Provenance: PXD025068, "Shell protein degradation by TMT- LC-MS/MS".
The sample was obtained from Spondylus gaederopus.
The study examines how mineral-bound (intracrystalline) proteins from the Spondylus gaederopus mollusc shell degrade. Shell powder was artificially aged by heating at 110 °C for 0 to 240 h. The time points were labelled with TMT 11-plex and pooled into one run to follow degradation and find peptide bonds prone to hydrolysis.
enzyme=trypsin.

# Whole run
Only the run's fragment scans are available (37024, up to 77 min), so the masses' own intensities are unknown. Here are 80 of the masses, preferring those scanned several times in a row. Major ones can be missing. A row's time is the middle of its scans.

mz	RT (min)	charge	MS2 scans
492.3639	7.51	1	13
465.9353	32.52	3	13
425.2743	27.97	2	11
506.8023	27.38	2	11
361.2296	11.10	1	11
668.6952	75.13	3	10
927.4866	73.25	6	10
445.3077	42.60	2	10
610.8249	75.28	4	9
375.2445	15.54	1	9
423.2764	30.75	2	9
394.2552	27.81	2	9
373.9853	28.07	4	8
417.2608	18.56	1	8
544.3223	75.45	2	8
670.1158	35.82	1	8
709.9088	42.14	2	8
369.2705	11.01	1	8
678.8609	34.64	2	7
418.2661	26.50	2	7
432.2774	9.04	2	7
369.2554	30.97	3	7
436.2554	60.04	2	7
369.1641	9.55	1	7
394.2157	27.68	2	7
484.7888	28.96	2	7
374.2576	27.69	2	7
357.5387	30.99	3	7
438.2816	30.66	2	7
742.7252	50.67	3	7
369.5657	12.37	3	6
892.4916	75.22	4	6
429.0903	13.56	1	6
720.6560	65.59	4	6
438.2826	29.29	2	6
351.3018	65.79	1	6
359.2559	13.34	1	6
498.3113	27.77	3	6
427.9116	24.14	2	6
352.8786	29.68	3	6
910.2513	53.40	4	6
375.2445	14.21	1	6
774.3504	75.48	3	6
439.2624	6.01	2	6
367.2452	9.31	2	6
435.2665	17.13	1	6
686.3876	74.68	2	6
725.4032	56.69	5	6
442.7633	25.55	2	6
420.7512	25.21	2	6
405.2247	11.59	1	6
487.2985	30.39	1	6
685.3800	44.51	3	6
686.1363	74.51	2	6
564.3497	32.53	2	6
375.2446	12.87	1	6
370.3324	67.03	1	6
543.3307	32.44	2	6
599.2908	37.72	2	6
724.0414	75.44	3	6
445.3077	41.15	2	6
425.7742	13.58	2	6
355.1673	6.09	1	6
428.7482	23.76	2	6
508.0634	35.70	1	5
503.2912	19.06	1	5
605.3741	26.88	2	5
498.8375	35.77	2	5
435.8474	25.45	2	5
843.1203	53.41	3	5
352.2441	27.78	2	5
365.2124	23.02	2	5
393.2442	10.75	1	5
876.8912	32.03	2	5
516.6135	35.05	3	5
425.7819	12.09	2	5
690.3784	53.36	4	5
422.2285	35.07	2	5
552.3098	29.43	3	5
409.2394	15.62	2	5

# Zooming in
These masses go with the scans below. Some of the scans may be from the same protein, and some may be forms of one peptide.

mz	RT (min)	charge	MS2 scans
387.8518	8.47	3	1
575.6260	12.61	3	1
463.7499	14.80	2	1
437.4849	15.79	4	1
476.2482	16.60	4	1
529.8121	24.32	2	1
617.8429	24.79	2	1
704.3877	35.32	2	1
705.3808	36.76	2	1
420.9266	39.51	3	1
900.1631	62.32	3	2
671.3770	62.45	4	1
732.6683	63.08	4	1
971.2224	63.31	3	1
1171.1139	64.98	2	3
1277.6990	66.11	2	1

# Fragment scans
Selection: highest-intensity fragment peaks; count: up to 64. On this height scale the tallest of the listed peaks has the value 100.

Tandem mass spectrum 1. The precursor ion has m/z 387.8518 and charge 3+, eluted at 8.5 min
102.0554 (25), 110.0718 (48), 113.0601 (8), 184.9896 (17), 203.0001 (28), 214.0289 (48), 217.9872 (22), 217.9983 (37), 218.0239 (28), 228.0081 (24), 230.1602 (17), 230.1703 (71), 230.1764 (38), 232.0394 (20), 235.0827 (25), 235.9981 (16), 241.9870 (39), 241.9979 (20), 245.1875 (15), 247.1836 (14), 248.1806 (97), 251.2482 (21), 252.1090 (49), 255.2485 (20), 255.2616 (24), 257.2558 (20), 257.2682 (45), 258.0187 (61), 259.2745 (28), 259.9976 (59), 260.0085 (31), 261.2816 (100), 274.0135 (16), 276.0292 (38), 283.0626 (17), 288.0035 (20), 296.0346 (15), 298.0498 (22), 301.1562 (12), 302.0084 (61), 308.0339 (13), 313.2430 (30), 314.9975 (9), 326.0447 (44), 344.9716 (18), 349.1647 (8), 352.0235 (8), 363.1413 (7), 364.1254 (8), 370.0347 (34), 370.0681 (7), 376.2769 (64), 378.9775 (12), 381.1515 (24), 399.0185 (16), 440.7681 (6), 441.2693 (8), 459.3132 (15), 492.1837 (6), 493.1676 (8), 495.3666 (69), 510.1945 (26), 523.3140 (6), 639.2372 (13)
Peak identities:
  230.1703 tag ion
  376.2769 y(1)
  252.1090 b(2)
  110.0718 Imm-H
  510.1945 b(4)
  102.0554 Imm-E
  235.0827 b(2)-NH3
  381.1515 b(3)
  459.3132 y(2)-CH4SO
  639.2372 b(5)
  364.1254 b(3)-NH3
  493.1676 b(4)-NH3
  363.1413 b(3)-H2O
  523.3140 y(2)
  492.1837 b(4)-H2O
Candidate peptides: {"NHEEEM(+15.99)K(+229.16)": "confident, 99%"}
Source protein: Keratin, type I cytoskeletal 10 (KRT10, P13645, Homo sapiens) (or a close relative), a common contaminant

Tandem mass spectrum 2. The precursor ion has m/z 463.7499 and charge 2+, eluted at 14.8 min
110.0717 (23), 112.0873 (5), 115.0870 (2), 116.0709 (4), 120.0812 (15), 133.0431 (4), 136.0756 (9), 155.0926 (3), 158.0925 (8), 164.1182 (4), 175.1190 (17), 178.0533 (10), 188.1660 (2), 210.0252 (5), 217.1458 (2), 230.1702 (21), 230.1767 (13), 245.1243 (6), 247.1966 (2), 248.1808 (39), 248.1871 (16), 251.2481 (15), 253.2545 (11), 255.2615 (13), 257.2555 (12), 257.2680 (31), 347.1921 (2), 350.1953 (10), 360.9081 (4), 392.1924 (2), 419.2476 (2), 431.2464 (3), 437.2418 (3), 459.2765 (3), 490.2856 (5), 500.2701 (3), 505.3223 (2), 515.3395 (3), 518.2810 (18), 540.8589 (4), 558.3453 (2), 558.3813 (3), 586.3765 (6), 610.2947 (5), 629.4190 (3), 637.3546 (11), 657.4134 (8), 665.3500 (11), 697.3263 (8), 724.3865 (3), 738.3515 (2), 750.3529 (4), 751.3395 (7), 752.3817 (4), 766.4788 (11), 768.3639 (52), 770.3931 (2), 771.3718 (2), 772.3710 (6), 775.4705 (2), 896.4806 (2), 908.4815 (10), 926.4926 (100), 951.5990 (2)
Peak identities:
  926.4926 precursor
  230.1702 tag ion
  518.2810 b(4)
  175.1190 y(1)
  120.0812 Imm-F
  665.3500 b(5)
  637.3546 a(5)
  158.0925 y(1)-NH3
  245.1243 y(2)-NH3
  610.2947 y(6)
  490.2856 a(4)
  112.0873 Imm-R-NH3
  752.3817 b(6)
  431.2464 b(3)
  724.3865 a(6)
  500.2701 b(4)-H2O
  392.1924 y(3)-NH3
Candidate peptides: {"(+229.16)-SGGSFSR": "likely, 65%"}
Source protein: Keratin, type I cytoskeletal 10 (KRT10, P13645, Homo sapiens) (or a close relative), a common contaminant, if the peptide is right

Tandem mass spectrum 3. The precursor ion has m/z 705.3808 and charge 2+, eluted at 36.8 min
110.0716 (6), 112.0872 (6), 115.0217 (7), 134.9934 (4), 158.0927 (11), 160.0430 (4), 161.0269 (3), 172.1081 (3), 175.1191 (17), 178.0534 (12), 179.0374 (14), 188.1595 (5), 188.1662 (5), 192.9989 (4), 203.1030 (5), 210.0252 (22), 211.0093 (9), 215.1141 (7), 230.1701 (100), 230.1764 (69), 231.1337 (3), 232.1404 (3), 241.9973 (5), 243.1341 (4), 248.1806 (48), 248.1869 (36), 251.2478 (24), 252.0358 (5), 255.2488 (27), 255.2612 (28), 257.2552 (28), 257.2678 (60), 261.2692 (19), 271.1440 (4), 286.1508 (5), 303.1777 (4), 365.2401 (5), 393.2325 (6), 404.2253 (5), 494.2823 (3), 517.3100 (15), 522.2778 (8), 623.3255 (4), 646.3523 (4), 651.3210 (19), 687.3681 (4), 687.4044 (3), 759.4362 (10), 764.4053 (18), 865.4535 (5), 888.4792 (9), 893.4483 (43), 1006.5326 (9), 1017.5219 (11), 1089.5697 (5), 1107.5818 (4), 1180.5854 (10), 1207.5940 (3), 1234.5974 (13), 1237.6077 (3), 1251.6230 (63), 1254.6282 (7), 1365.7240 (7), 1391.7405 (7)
Peak identities:
  230.1701 tag ion
  893.4483 b(5)
  651.3210 b(3)
  764.4053 b(4)
  175.1191 y(1)
  517.3100 y(5)
  1017.5219 y(9)
  158.0927 y(1)-NH3
  759.4362 y(7)
  1006.5326 b(6)
  888.4792 y(8)
  522.2778 b(2)
  215.1141 y(2)-NH3
  112.0872 Imm-R-NH3
  393.2325 b(1)
  1089.5697 b(7)-H2O
  286.1508 y(3)-NH3
  404.2253 y(4)
  865.4535 a(5)
  365.2401 a(1)
  646.3523 y(6)
  303.1777 y(3)
  1107.5818 b(7)
  623.3255 a(3)
  494.2823 a(2)
  232.1404 y(2)
Candidate peptides: {"(+229.16)-YQ(+0.98)ELQ(+0.98)ITAGR": "confident, 99%"}

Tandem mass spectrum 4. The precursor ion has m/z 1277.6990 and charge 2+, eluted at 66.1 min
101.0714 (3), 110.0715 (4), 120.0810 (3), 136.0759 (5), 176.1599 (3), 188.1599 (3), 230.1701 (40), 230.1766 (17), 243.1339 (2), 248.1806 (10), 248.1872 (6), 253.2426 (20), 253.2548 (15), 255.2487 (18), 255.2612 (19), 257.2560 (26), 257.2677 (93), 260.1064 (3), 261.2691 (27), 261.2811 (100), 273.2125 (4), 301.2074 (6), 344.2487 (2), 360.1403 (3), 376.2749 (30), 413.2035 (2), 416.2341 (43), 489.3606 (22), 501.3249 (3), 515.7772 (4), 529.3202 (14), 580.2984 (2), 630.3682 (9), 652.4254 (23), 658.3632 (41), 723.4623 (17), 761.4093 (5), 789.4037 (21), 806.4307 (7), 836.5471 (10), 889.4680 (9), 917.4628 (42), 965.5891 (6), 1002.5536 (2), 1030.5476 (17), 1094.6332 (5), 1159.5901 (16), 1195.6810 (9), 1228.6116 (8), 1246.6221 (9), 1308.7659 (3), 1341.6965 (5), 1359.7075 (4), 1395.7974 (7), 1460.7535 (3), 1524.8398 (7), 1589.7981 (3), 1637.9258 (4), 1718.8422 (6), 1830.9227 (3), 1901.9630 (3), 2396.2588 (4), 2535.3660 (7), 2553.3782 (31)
Peak identities:
  416.2341 b(2)
  917.4628 b(6)
  658.3632 b(4)
  230.1701 tag ion
  376.2749 y(1)
  652.4254 y(3)
  489.3606 y(2)
  789.4037 b(5)
  723.4623 y(4)
  1030.5476 b(7)
  1159.5901 b(8)
  529.3202 b(3)
  836.5471 y(5)
  630.3682 a(4)
  1246.6221 b(9)
  889.4680 a(6)
  1195.6810 y(8)
  1228.6116 b(9)-H2O
  1524.8398 y(11)
  1395.7974 y(10)
  301.2074 b(1)
  965.5891 y(6)
  1718.8422 b(13)
  136.0759 Imm-Y
  1341.6965 b(10)-H2O
  761.4093 a(5)
  1094.6332 y(7)
  273.2125 a(1)
  1637.9258 y(12)
  1359.7075 b(10)
  501.3249 a(3)
  360.1403 internal TEE
  1308.7659 y(9)
  1589.7981 b(12)
  260.1064 internal MQ
  1460.7535 b(11)
  101.0714 Imm-Q
  1002.5536 a(7)
  243.1339 internal LE
Candidate peptides: {"(+229.16)-ADLEMQIESLTEELAYLK(+229.16)": "confident, 99%"}
Source protein: Keratin, type I cytoskeletal 10 (KRT10, P13645, Homo sapiens) (or a close relative), a common contaminant

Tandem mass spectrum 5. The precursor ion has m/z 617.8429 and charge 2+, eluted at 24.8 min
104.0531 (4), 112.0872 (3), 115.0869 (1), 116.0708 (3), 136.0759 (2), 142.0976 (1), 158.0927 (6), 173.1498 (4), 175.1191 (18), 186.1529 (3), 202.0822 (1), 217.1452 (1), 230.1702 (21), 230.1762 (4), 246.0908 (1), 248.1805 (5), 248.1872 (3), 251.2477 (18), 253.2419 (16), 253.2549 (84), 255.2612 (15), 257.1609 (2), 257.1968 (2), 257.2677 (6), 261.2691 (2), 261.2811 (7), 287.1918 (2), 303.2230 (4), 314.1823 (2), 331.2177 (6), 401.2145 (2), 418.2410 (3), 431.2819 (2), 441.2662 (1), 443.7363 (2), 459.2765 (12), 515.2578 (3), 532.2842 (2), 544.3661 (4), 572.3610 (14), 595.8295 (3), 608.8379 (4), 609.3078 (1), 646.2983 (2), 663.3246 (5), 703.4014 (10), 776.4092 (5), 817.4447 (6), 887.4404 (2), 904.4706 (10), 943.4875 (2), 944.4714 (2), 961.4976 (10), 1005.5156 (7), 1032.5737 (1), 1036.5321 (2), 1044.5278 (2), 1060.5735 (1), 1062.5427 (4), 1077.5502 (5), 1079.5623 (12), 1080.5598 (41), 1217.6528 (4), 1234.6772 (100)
Peak identities:
  1234.6772 precursor
  230.1702 tag ion
  175.1191 y(1)
  572.3610 b(3)
  459.2765 b(2)
  904.4706 y(7)
  331.2177 b(1)
  158.0927 y(1)-NH3
  663.3246 y(5)
  776.4092 y(6)
  303.2230 a(1)
  544.3661 a(3)
  104.0531 Imm-M
  608.8379 precursor-H2O^2
  112.0872 Imm-R-NH3
  887.4404 y(7)-NH3
  431.2819 a(2)
  646.2983 y(5)-NH3
  1032.5737 a(7)
  1060.5735 b(7)
  441.2662 b(2)-H2O
Candidate peptides: {"(+229.16)-TQLLNNM(+15.99)R": "confident, 98%"}
Source protein: Keratin, type I cytoskeletal 10 (KRT10, P13645, Homo sapiens) (or a close relative), a common contaminant

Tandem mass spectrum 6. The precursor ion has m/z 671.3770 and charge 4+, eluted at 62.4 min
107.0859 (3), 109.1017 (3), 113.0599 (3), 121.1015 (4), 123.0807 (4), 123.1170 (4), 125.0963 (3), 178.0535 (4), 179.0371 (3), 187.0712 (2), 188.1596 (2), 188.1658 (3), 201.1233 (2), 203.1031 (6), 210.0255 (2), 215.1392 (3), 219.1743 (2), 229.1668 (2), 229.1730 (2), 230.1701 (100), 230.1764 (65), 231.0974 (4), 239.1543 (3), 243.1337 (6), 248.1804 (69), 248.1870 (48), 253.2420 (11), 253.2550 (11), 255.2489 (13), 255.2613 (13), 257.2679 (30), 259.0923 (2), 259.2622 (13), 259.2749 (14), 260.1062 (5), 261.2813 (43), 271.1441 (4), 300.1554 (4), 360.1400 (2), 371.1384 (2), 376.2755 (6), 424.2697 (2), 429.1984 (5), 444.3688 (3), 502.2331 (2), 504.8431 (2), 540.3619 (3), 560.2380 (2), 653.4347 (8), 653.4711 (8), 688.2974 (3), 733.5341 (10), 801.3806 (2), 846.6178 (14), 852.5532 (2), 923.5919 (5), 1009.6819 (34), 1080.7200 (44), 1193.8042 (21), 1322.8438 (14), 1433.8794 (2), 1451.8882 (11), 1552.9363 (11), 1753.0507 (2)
Peak identities:
  230.1701 tag ion
  1080.7200 y(5)
  1009.6819 y(4)
  1193.8042 y(6)
  1322.8438 y(7)
  846.6178 y(3)
  1552.9363 y(9)
  1451.8882 y(8)
  733.5341 y(2)
  376.2755 y(1)
  429.1984 b(4)
  300.1554 b(3)
  688.2974 b(6)
  360.1400 internal TEE
  187.0712 b(2)
  1433.8794 y(8)-H2O
  560.2380 b(5)
  1753.0507 y(11)
  801.3806 b(7)
  502.2331 internal LEMQ
Candidate peptides: {"ADLEMQIESLTEELAYLK(+229.16)K(+229.16)": "confident, 99%"}
Source protein: Keratin, type I cytoskeletal 10 (KRT10, P13645, Homo sapiens) (or a close relative), a common contaminant

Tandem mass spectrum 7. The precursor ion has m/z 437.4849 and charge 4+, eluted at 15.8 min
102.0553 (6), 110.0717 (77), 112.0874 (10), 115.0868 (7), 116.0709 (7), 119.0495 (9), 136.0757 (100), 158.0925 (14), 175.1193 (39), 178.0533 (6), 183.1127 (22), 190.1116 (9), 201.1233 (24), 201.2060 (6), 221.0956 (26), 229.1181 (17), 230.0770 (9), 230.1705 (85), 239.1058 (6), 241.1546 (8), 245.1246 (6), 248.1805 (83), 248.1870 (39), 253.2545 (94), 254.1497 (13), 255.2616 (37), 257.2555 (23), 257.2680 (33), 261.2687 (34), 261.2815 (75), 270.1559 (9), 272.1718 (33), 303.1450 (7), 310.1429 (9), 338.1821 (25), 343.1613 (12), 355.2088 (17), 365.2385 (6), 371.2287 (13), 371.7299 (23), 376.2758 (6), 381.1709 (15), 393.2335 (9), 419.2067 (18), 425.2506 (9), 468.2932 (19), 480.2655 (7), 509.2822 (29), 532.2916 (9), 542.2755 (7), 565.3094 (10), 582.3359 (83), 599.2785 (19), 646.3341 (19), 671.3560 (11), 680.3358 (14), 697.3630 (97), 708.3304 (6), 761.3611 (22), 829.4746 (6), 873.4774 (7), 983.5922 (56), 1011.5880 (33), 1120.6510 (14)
Peak identities:
  136.0757 Imm-Y
  230.1705 tag ion
  110.0717 Imm-H
  983.5922 a(5)
  175.1193 y(1)
  1011.5880 b(5)
  599.2785 y(5)
  158.0925 y(1)-NH3
  112.0874 Imm-R-NH3
  393.2335 b(1)
  480.2655 b(2)
  245.1246 y(2)-NH3
  365.2385 a(1)
Candidate peptides: {"(+229.16)-YSSSK(+229.16)HYSSSR": "confident, 98%"}
Source protein: Keratin, type I cytoskeletal 10 (KRT10, P13645, Homo sapiens) (or a close relative), a common contaminant

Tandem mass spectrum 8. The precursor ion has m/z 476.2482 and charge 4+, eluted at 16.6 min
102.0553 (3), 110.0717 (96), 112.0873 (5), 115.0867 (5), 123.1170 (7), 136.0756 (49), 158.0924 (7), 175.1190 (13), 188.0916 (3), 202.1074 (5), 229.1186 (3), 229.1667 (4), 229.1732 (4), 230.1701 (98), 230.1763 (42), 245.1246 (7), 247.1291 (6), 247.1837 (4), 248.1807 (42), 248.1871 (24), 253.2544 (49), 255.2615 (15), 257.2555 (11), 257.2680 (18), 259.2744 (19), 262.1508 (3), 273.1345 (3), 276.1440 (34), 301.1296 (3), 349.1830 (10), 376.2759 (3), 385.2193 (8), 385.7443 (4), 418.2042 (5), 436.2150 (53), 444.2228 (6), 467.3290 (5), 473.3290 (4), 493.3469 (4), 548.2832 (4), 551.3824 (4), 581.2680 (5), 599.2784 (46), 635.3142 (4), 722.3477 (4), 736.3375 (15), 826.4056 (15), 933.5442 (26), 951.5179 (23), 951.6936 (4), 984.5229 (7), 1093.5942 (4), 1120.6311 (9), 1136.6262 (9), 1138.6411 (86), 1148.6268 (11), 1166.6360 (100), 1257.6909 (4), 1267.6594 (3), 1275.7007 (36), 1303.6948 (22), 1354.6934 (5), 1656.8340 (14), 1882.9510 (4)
Relative to scan 7, this peptide measures about 155.05 Da heavier. The peaks in common include scan 7's y(1) and y(5). Moved by the same mass: scan 7's b(1) to 548.2832 (b(4) here), b(2) to 635.3142 (b(5) here), b(5) to 1166.6360 (b(8) here).
Peak identities:
  1166.6360 b(8)
  230.1701 tag ion
  110.0717 Imm-H
  1138.6411 a(8)
  436.2150 y(4)
  136.0756 Imm-Y
  599.2784 y(5)
  1275.7007 a(9)
  1303.6948 b(9)
  736.3375 y(6)
  1656.8340 y(12)-NH3
  175.1190 y(1)
  1148.6268 b(8)-H2O
  349.1830 y(3)
  385.2193 b(3)
  245.1246 y(2)-NH3
  158.0924 y(1)-NH3
  581.2680 y(5)-H2O
  112.0873 Imm-R-NH3
  1354.6934 y(10)
  418.2042 y(4)-H2O
  1093.5942 y(7)
  722.3477 b(6)
  548.2832 b(4)
  635.3142 b(5)
  102.0553 a(1)
  229.1186 b(2)
  301.1296 internal HY
  1267.6594 y(9)
  273.1345 internal HY-CO
  262.1508 y(2)
Candidate peptides: {"(+42.01)-SVRYSSSK(+229.16)HYSSSR": "confident, 99%"}
Source protein: Keratin, type I cytoskeletal 10 (KRT10, P13645, Homo sapiens) (or a close relative), a common contaminant

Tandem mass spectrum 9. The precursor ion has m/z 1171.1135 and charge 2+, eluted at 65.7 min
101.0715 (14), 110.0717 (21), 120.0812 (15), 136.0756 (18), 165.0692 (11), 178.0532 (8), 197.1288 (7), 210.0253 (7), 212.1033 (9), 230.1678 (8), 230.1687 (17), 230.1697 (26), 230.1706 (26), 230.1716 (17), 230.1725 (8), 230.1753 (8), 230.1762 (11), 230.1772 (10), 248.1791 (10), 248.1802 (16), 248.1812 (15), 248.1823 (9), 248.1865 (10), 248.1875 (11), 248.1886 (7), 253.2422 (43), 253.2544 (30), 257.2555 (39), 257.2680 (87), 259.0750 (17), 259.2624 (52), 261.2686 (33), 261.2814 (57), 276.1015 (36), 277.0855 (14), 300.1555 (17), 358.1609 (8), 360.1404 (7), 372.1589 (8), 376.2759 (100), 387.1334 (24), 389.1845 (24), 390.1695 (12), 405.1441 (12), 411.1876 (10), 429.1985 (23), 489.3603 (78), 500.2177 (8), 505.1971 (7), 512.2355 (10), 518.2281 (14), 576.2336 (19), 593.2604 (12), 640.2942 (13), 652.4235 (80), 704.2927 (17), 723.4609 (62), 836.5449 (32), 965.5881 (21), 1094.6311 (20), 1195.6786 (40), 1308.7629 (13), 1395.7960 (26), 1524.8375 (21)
Compared with scan 4, the neutral mass is about 213.17 Da lighter. Shared peaks include scan 4's y(4), y(5), y(6), y(7), y(8), y(9), y(10) and y(11). Moved by the same mass: that scan's b(5) to 576.2336, b(6) to 704.2927.
Peak identities:
  376.2759 y(1)
  652.4235 y(3)
  489.3603 y(2)
  723.4609 y(4)
  1195.6786 y(8)
  276.1015 internal M(+15.99)Q
  836.5449 y(5)
  230.1706 tag ion
  1395.7960 y(10)
  387.1334 internal EM(+15.99)Q-H2O
  389.1845 internal M(+15.99)QI
  429.1985 b(4)
  965.5881 y(6)
  1524.8375 y(11)
  1094.6311 y(7)
  576.2336 b(5)
  136.0756 Imm-Y
  704.2927 b(6)
  259.0750 internal EM(+15.99)-H2O
  300.1555 b(3)
  518.2281 internal LEM(+15.99)Q
  277.0855 internal EM(+15.99)
  101.0715 Imm-Q
  1308.7629 y(9)
  640.2942 b(6)-CH4SO
  390.1695 internal LEM(+15.99)
  405.1441 internal EM(+15.99)Q
  411.1876 b(4)-H2O
  512.2355 b(5)-CH4SO
  372.1589 internal LEM(+15.99)-H2O
  358.1609 internal DLE
  505.1971 internal DLEM(+15.99)
  360.1404 internal TEE
Candidate peptides: {"ADLEM(+15.99)QIESLTEELAYLK(+229.16)": "confident, 99%"}
Source protein: Keratin, type I cytoskeletal 10 (KRT10, P13645, Homo sapiens) (or a close relative), a common contaminant

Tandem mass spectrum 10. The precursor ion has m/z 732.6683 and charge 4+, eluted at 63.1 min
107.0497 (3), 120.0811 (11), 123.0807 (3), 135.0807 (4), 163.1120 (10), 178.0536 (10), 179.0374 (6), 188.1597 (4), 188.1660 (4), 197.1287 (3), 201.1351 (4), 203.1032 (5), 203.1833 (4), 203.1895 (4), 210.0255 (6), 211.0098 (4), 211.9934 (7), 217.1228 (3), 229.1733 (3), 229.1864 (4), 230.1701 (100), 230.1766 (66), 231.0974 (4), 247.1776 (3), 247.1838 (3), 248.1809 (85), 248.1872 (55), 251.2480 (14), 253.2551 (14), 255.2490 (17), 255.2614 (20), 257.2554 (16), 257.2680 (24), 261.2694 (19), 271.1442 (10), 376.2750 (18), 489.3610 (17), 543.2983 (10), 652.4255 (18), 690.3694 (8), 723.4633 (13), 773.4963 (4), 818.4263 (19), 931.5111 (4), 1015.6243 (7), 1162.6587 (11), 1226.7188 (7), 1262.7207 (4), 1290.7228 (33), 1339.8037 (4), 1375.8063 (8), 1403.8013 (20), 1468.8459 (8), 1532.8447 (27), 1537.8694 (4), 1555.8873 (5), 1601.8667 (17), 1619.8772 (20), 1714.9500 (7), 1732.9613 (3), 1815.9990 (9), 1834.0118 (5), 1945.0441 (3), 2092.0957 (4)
Relative to scan 9, this peptide measures about 586.43 Da heavier. The peaks in common include scan 9's y(1), y(2), y(3) and y(4). Shifted by that mass: that scan's b(4) to 1015.6243 (b(5) here), b(5) to 1162.6587 (b(6) here), b(6) to 1290.7228 (b(7) here).
Peak identities:
  230.1701 tag ion
  1290.7228 b(7)
  1532.8447 b(9)
  1403.8013 b(8)
  1619.8772 b(10)
  376.2750 y(1)
  652.4255 y(3)
  1601.8667 b(10)-H2O
  489.3610 y(2)
  723.4633 y(4)
  1162.6587 b(6)
  1815.9990 b(12)-H2O
  1468.8459 b(9)-CH4SO
  1375.8063 a(8)
  1714.9500 b(11)-H2O
  1226.7188 b(7)-CH4SO
  1015.6243 b(5)
  1834.0118 b(12)
  1555.8873 b(10)-CH4SO
  1339.8037 b(8)-CH4SO
  1262.7207 a(7)
  773.4963 b(3)
  2092.0957 b(14)
  1732.9613 b(11)
  1945.0441 b(13)-H2O
Candidate peptides: {"(+229.16)-K(+229.16)ADLEM(+15.99)QIESLTEELAYLK(+229.16)": "confident, 99%"}
Source protein: Keratin, type I cytoskeletal 10 (KRT10, P13645, Homo sapiens) (or a close relative), a common contaminant

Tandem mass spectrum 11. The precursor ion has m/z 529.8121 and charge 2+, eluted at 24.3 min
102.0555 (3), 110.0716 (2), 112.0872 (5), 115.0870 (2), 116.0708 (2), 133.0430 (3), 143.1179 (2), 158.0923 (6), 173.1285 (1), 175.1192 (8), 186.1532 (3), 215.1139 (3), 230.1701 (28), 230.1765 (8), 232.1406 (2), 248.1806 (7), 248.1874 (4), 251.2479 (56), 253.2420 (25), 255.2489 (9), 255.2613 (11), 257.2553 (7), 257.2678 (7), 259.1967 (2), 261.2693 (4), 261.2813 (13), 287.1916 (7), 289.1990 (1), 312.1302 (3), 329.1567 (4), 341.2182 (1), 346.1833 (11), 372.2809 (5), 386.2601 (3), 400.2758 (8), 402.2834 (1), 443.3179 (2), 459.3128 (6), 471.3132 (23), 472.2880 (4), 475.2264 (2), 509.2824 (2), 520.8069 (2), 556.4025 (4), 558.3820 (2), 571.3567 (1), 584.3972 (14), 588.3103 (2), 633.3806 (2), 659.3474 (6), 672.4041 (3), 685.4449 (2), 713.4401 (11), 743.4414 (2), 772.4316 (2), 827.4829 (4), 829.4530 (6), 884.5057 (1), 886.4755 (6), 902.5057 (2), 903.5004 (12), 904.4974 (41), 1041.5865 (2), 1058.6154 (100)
Peak identities: no assignments
Candidate peptides: unknown

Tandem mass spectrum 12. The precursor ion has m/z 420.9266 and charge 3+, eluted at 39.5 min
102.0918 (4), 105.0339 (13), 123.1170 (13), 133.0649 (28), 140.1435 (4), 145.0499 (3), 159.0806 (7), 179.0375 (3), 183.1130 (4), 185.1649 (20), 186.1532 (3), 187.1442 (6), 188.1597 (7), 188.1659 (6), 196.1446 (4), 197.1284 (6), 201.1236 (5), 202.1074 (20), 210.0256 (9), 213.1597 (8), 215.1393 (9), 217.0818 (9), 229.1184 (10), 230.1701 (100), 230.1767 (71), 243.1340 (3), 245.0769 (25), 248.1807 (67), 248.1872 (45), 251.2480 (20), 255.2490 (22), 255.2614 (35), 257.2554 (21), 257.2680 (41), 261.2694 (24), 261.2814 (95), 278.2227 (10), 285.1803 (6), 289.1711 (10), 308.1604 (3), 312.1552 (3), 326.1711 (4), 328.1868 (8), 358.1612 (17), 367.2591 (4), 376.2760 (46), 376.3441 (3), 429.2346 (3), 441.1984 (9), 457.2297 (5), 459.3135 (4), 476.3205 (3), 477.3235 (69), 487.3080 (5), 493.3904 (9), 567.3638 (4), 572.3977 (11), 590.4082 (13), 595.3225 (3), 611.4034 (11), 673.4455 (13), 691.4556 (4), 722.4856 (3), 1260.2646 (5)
Peak identities:
  230.1701 tag ion
  477.3235 y(2)
  376.2760 y(1)
  185.1649 a(2)
  673.4455 y(4)-H2O
  590.4082 y(3)
  572.3977 y(3)-H2O
  213.1597 b(2)
  328.1868 b(3)
  457.2297 b(4)
  691.4556 y(4)
  459.3135 y(2)-H2O
  429.2346 a(4)
Candidate peptides: {"VLDELTLTK(+229.16)": "confident, 99%"}
Source protein: Keratin, type I cytoskeletal 10 (KRT10, P13645, Homo sapiens) (or a close relative), a common contaminant

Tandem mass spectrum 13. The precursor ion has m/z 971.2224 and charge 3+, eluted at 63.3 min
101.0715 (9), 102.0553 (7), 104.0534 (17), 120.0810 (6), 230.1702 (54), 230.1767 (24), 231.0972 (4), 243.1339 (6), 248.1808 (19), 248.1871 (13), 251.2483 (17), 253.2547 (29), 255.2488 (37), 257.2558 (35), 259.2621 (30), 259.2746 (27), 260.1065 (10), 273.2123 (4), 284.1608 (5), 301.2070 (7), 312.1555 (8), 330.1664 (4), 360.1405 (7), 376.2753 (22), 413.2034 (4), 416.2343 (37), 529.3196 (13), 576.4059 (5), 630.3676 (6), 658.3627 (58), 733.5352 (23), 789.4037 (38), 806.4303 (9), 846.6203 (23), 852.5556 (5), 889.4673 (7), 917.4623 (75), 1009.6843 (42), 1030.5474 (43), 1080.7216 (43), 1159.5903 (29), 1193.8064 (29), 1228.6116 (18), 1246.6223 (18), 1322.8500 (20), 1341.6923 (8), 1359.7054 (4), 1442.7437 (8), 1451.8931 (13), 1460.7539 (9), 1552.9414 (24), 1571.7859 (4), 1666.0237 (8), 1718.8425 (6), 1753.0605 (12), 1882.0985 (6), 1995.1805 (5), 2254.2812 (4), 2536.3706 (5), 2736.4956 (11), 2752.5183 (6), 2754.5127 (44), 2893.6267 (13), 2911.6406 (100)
Compared with scan 6, the neutral mass is about 229.17 Da heavier. The peaks in common include that scan's y(3), y(4), y(5), y(6), y(7), y(8), y(9) and y(11). Shifted by that mass: scan 6's b(2) to 416.2343, b(3) to 529.3196, b(4) to 658.3627, b(5) to 789.4037, b(6) to 917.4623.
Peak identities:
  2911.6406 precursor
  917.4623 b(6)
  658.3627 b(4)
  230.1702 tag ion
  1080.7216 y(5)
  1030.5474 b(7)
  1009.6843 y(4)
  789.4037 b(5)
  416.2343 b(2)
  1193.8064 y(6)
  1159.5903 b(8)
  1552.9414 y(9)
  733.5352 y(2)
  846.6203 y(3)
  376.2753 y(1)
  1322.8500 y(7)
  1246.6223 b(9)
  1228.6116 b(9)-H2O
  104.0534 Imm-M
  1451.8931 y(8)
  529.3196 b(3)
  1753.0605 y(11)
  260.1065 internal MQ
  1460.7539 b(11)
  101.0715 Imm-Q
  1666.0237 y(10)
  1341.6923 b(10)-H2O
  312.1555 internal IES-H2O
  1442.7437 b(11)-H2O
  301.2070 b(1)
  360.1405 internal TEE
  889.4673 a(6)
  102.0553 Imm-E
  243.1339 internal LE
  630.3676 a(4)
  1718.8425 b(13)
  1882.0985 y(12)
  1995.1805 y(13)
  2536.3706 b(18)
  231.0972 internal TE
  330.1664 internal IES
  273.2123 a(1)
  2254.2812 y(15)
  1571.7859 b(12)-H2O
  1359.7054 b(10)
Candidate peptides: {"(+229.16)-ADLEMQIESLTEELAYLK(+229.16)K(+229.16)": "confident, 99%"}
Source protein: Keratin, type I cytoskeletal 10 (KRT10, P13645, Homo sapiens) (or a close relative), a common contaminant

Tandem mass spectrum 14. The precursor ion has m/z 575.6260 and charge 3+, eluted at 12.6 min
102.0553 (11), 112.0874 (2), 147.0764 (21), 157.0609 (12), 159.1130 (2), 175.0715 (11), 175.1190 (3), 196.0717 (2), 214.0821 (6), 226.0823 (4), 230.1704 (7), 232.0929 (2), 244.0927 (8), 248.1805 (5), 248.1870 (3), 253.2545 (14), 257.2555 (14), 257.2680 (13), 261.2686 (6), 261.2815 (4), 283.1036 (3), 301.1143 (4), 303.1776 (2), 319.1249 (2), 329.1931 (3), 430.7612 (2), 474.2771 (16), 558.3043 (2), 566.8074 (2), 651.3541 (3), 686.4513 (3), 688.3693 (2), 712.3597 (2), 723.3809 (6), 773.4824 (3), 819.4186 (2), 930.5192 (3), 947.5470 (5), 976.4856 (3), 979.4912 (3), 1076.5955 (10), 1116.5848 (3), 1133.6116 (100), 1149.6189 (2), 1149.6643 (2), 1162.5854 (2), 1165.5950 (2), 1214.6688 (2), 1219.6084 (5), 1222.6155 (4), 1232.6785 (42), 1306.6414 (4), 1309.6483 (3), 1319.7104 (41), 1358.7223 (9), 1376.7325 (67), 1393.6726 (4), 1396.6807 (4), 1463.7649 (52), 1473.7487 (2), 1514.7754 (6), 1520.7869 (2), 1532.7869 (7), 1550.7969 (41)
Peak identities:
  1133.6116 y(9)
  1376.7325 y(12)
  1463.7649 y(13)
  1232.6785 y(10)
  1550.7969 y(14)
  1319.7104 y(11)
  147.0764 a(2)
  474.2771 y(7)^2
  157.0609 b(2)-H2O
  175.0715 b(2)
  102.0553 Imm-E
  1076.5955 y(8)
  1358.7223 y(12)-H2O
  244.0927 b(3)-H2O
  230.1704 tag ion
  1532.7869 y(14)-H2O
  214.0821 internal SSG-H2O
  723.3809 y(13)-H2O^2
  947.5470 y(7)
  1396.6807 b(13)
  773.4824 y(5)
  175.1190 y(1)
  930.5192 y(7)-NH3
  1116.5848 y(9)-NH3
  686.4513 y(4)
  329.1931 y(3)
  651.3541 y(11)-H2O^2
  430.7612 y(6)^2
  232.0929 internal SSG
  819.4186 y(15)^2
  558.3043 y(9)-H2O^2
  1214.6688 y(10)-H2O
  319.1249 internal SSSG
  112.0874 Imm-R-NH3
Candidate peptides: {"SSSSGSVGESSSK(+229.16)GPR": "confident, 99%"}
Source protein: Keratin, type I cytoskeletal 10 (KRT10, P13645, Homo sapiens) (or a close relative), a common contaminant

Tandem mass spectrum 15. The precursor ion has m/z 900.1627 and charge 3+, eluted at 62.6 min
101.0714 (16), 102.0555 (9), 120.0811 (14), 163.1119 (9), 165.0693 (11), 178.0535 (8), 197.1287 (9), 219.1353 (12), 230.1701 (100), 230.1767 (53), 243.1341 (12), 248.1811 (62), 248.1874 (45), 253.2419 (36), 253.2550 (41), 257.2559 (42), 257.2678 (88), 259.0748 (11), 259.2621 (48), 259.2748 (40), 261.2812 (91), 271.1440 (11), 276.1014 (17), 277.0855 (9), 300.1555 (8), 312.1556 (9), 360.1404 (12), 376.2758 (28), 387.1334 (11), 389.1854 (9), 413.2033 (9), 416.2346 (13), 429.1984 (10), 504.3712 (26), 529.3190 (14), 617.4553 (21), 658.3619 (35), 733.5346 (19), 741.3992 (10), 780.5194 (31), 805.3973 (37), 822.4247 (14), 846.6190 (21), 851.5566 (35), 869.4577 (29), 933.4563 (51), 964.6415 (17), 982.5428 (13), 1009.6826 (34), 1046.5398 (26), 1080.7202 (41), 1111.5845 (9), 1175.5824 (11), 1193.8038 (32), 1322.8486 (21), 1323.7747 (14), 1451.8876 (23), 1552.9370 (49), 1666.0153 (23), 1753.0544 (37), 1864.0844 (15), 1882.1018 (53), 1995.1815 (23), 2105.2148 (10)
Compared with scan 6, the neutral mass is about 15.99 Da heavier. Recurring here: scan 6's y(3), y(4), y(5), y(6), y(7), y(8), y(9) and y(11).
Peak identities:
  230.1701 tag ion
  1882.1018 y(12)
  1552.9370 y(9)
  1080.7202 y(5)
  1753.0544 y(11)
  1009.6826 y(4)
  1193.8038 y(6)
  376.2758 y(1)
  1451.8876 y(8)
  1995.1815 y(13)
  1666.0153 y(10)
  1322.8486 y(7)
  846.6190 y(3)
  733.5346 y(2)
  101.0714 Imm-Q
  1864.0844 y(12)-H2O
  360.1404 internal TEE
  2105.2148 y(14)-H2O
  429.1984 b(4)
  389.1854 internal M(+15.99)QI
  102.0555 Imm-E
  300.1555 b(3)
Candidate peptides: {"ADLEM(+15.99)QIESLTEELAYLK(+229.16)K(+229.16)": "confident, 99%"}
Source protein: Keratin, type I cytoskeletal 10 (KRT10, P13645, Homo sapiens) (or a close relative), a common contaminant

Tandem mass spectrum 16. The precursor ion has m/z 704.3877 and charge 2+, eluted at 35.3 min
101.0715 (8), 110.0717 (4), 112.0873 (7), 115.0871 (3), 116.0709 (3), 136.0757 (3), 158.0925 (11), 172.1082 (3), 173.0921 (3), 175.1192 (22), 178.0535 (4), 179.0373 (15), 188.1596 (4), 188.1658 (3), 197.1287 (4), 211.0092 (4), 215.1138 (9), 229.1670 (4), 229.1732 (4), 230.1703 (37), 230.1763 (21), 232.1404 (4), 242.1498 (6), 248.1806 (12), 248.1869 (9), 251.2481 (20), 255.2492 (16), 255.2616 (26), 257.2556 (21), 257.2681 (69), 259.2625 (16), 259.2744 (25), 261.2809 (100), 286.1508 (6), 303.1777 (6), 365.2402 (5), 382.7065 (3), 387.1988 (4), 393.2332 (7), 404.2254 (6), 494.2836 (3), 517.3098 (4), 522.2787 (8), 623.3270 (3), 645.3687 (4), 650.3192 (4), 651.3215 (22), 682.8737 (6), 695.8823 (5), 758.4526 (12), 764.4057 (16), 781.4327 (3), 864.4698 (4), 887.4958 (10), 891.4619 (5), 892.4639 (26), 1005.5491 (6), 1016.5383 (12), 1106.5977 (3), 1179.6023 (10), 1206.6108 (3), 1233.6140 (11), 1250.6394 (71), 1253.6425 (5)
Relative to scan 3, this peptide measures about 1.99 Da lighter. Recurring here: that scan's b(1), y(1), y(2), y(3), y(4) and y(5).
Peak identities:
  230.1703 tag ion
  175.1192 y(1)
  758.4526 y(7)
  158.0925 y(1)-NH3
  887.4958 y(8)
  215.1138 y(2)-NH3
  101.0715 Imm-Q
  112.0873 Imm-R-NH3
  393.2332 b(1)
  404.2254 y(4)
  303.1777 y(3)
  286.1508 y(3)-NH3
  695.8823 precursor-NH3^2
  365.2402 a(1)
  232.1404 y(2)
  517.3098 y(5)
  645.3687 y(6)
  387.1988 y(4)-NH3
  136.0757 Imm-Y
Candidate peptides: {"(+229.16)-YQELQITAGR": "probable, 90%"}

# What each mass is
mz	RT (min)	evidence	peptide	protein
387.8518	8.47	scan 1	NHEEEM(+15.99)K(+229.16)	KRT10 of Homo sapiens (or a close relative), a contaminant
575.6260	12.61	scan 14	SSSSGSVGESSSK(+229.16)GPR	KRT10 of Homo sapiens (or a close relative), a contaminant
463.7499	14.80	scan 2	(+229.16)-SGGSFSR (uncertain)	KRT10 of Homo sapiens (or a close relative), a contaminant, if the peptide is right
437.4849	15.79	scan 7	(+229.16)-YSSSK(+229.16)HYSSSR	KRT10 of Homo sapiens (or a close relative), a contaminant
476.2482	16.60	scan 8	(+42.01)-SVRYSSSK(+229.16)HYSSSR	KRT10 of Homo sapiens (or a close relative), a contaminant
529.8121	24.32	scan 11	unknown	-
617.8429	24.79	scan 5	(+229.16)-TQLLNNM(+15.99)R	KRT10 of Homo sapiens (or a close relative), a contaminant
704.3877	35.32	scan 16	(+229.16)-YQELQITAGR	-
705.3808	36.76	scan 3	(+229.16)-YQ(+0.98)ELQ(+0.98)ITAGR	-
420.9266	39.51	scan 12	VLDELTLTK(+229.16)	KRT10 of Homo sapiens (or a close relative), a contaminant
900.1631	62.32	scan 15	ADLEM(+15.99)QIESLTEELAYLK(+229.16)K(+229.16)	KRT10 of Homo sapiens (or a close relative), a contaminant
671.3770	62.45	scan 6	ADLEMQIESLTEELAYLK(+229.16)K(+229.16)	KRT10 of Homo sapiens (or a close relative), a contaminant
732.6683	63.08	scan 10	(+229.16)-K(+229.16)ADLEM(+15.99)QIESLTEELAYLK(+229.16)	KRT10 of Homo sapiens (or a close relative), a contaminant
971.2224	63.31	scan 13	(+229.16)-ADLEMQIESLTEELAYLK(+229.16)K(+229.16)	KRT10 of Homo sapiens (or a close relative), a contaminant
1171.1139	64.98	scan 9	ADLEM(+15.99)QIESLTEELAYLK(+229.16)	KRT10 of Homo sapiens (or a close relative), a contaminant
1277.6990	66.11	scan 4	(+229.16)-ADLEMQIESLTEELAYLK(+229.16)	KRT10 of Homo sapiens (or a close relative), a contaminant

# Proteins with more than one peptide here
- Scans 1, 4, 5, 6, 7, 8, 9, 10, 12, 13, 14 and 15: 9 peptides of Keratin, type I cytoskeletal 10 (KRT10, P13645, Homo sapiens), a common contaminant. These scans cover residues 2-15, 258-292, 315-322 and 568-583 of its 584 residues. Scan 2 may belong here too.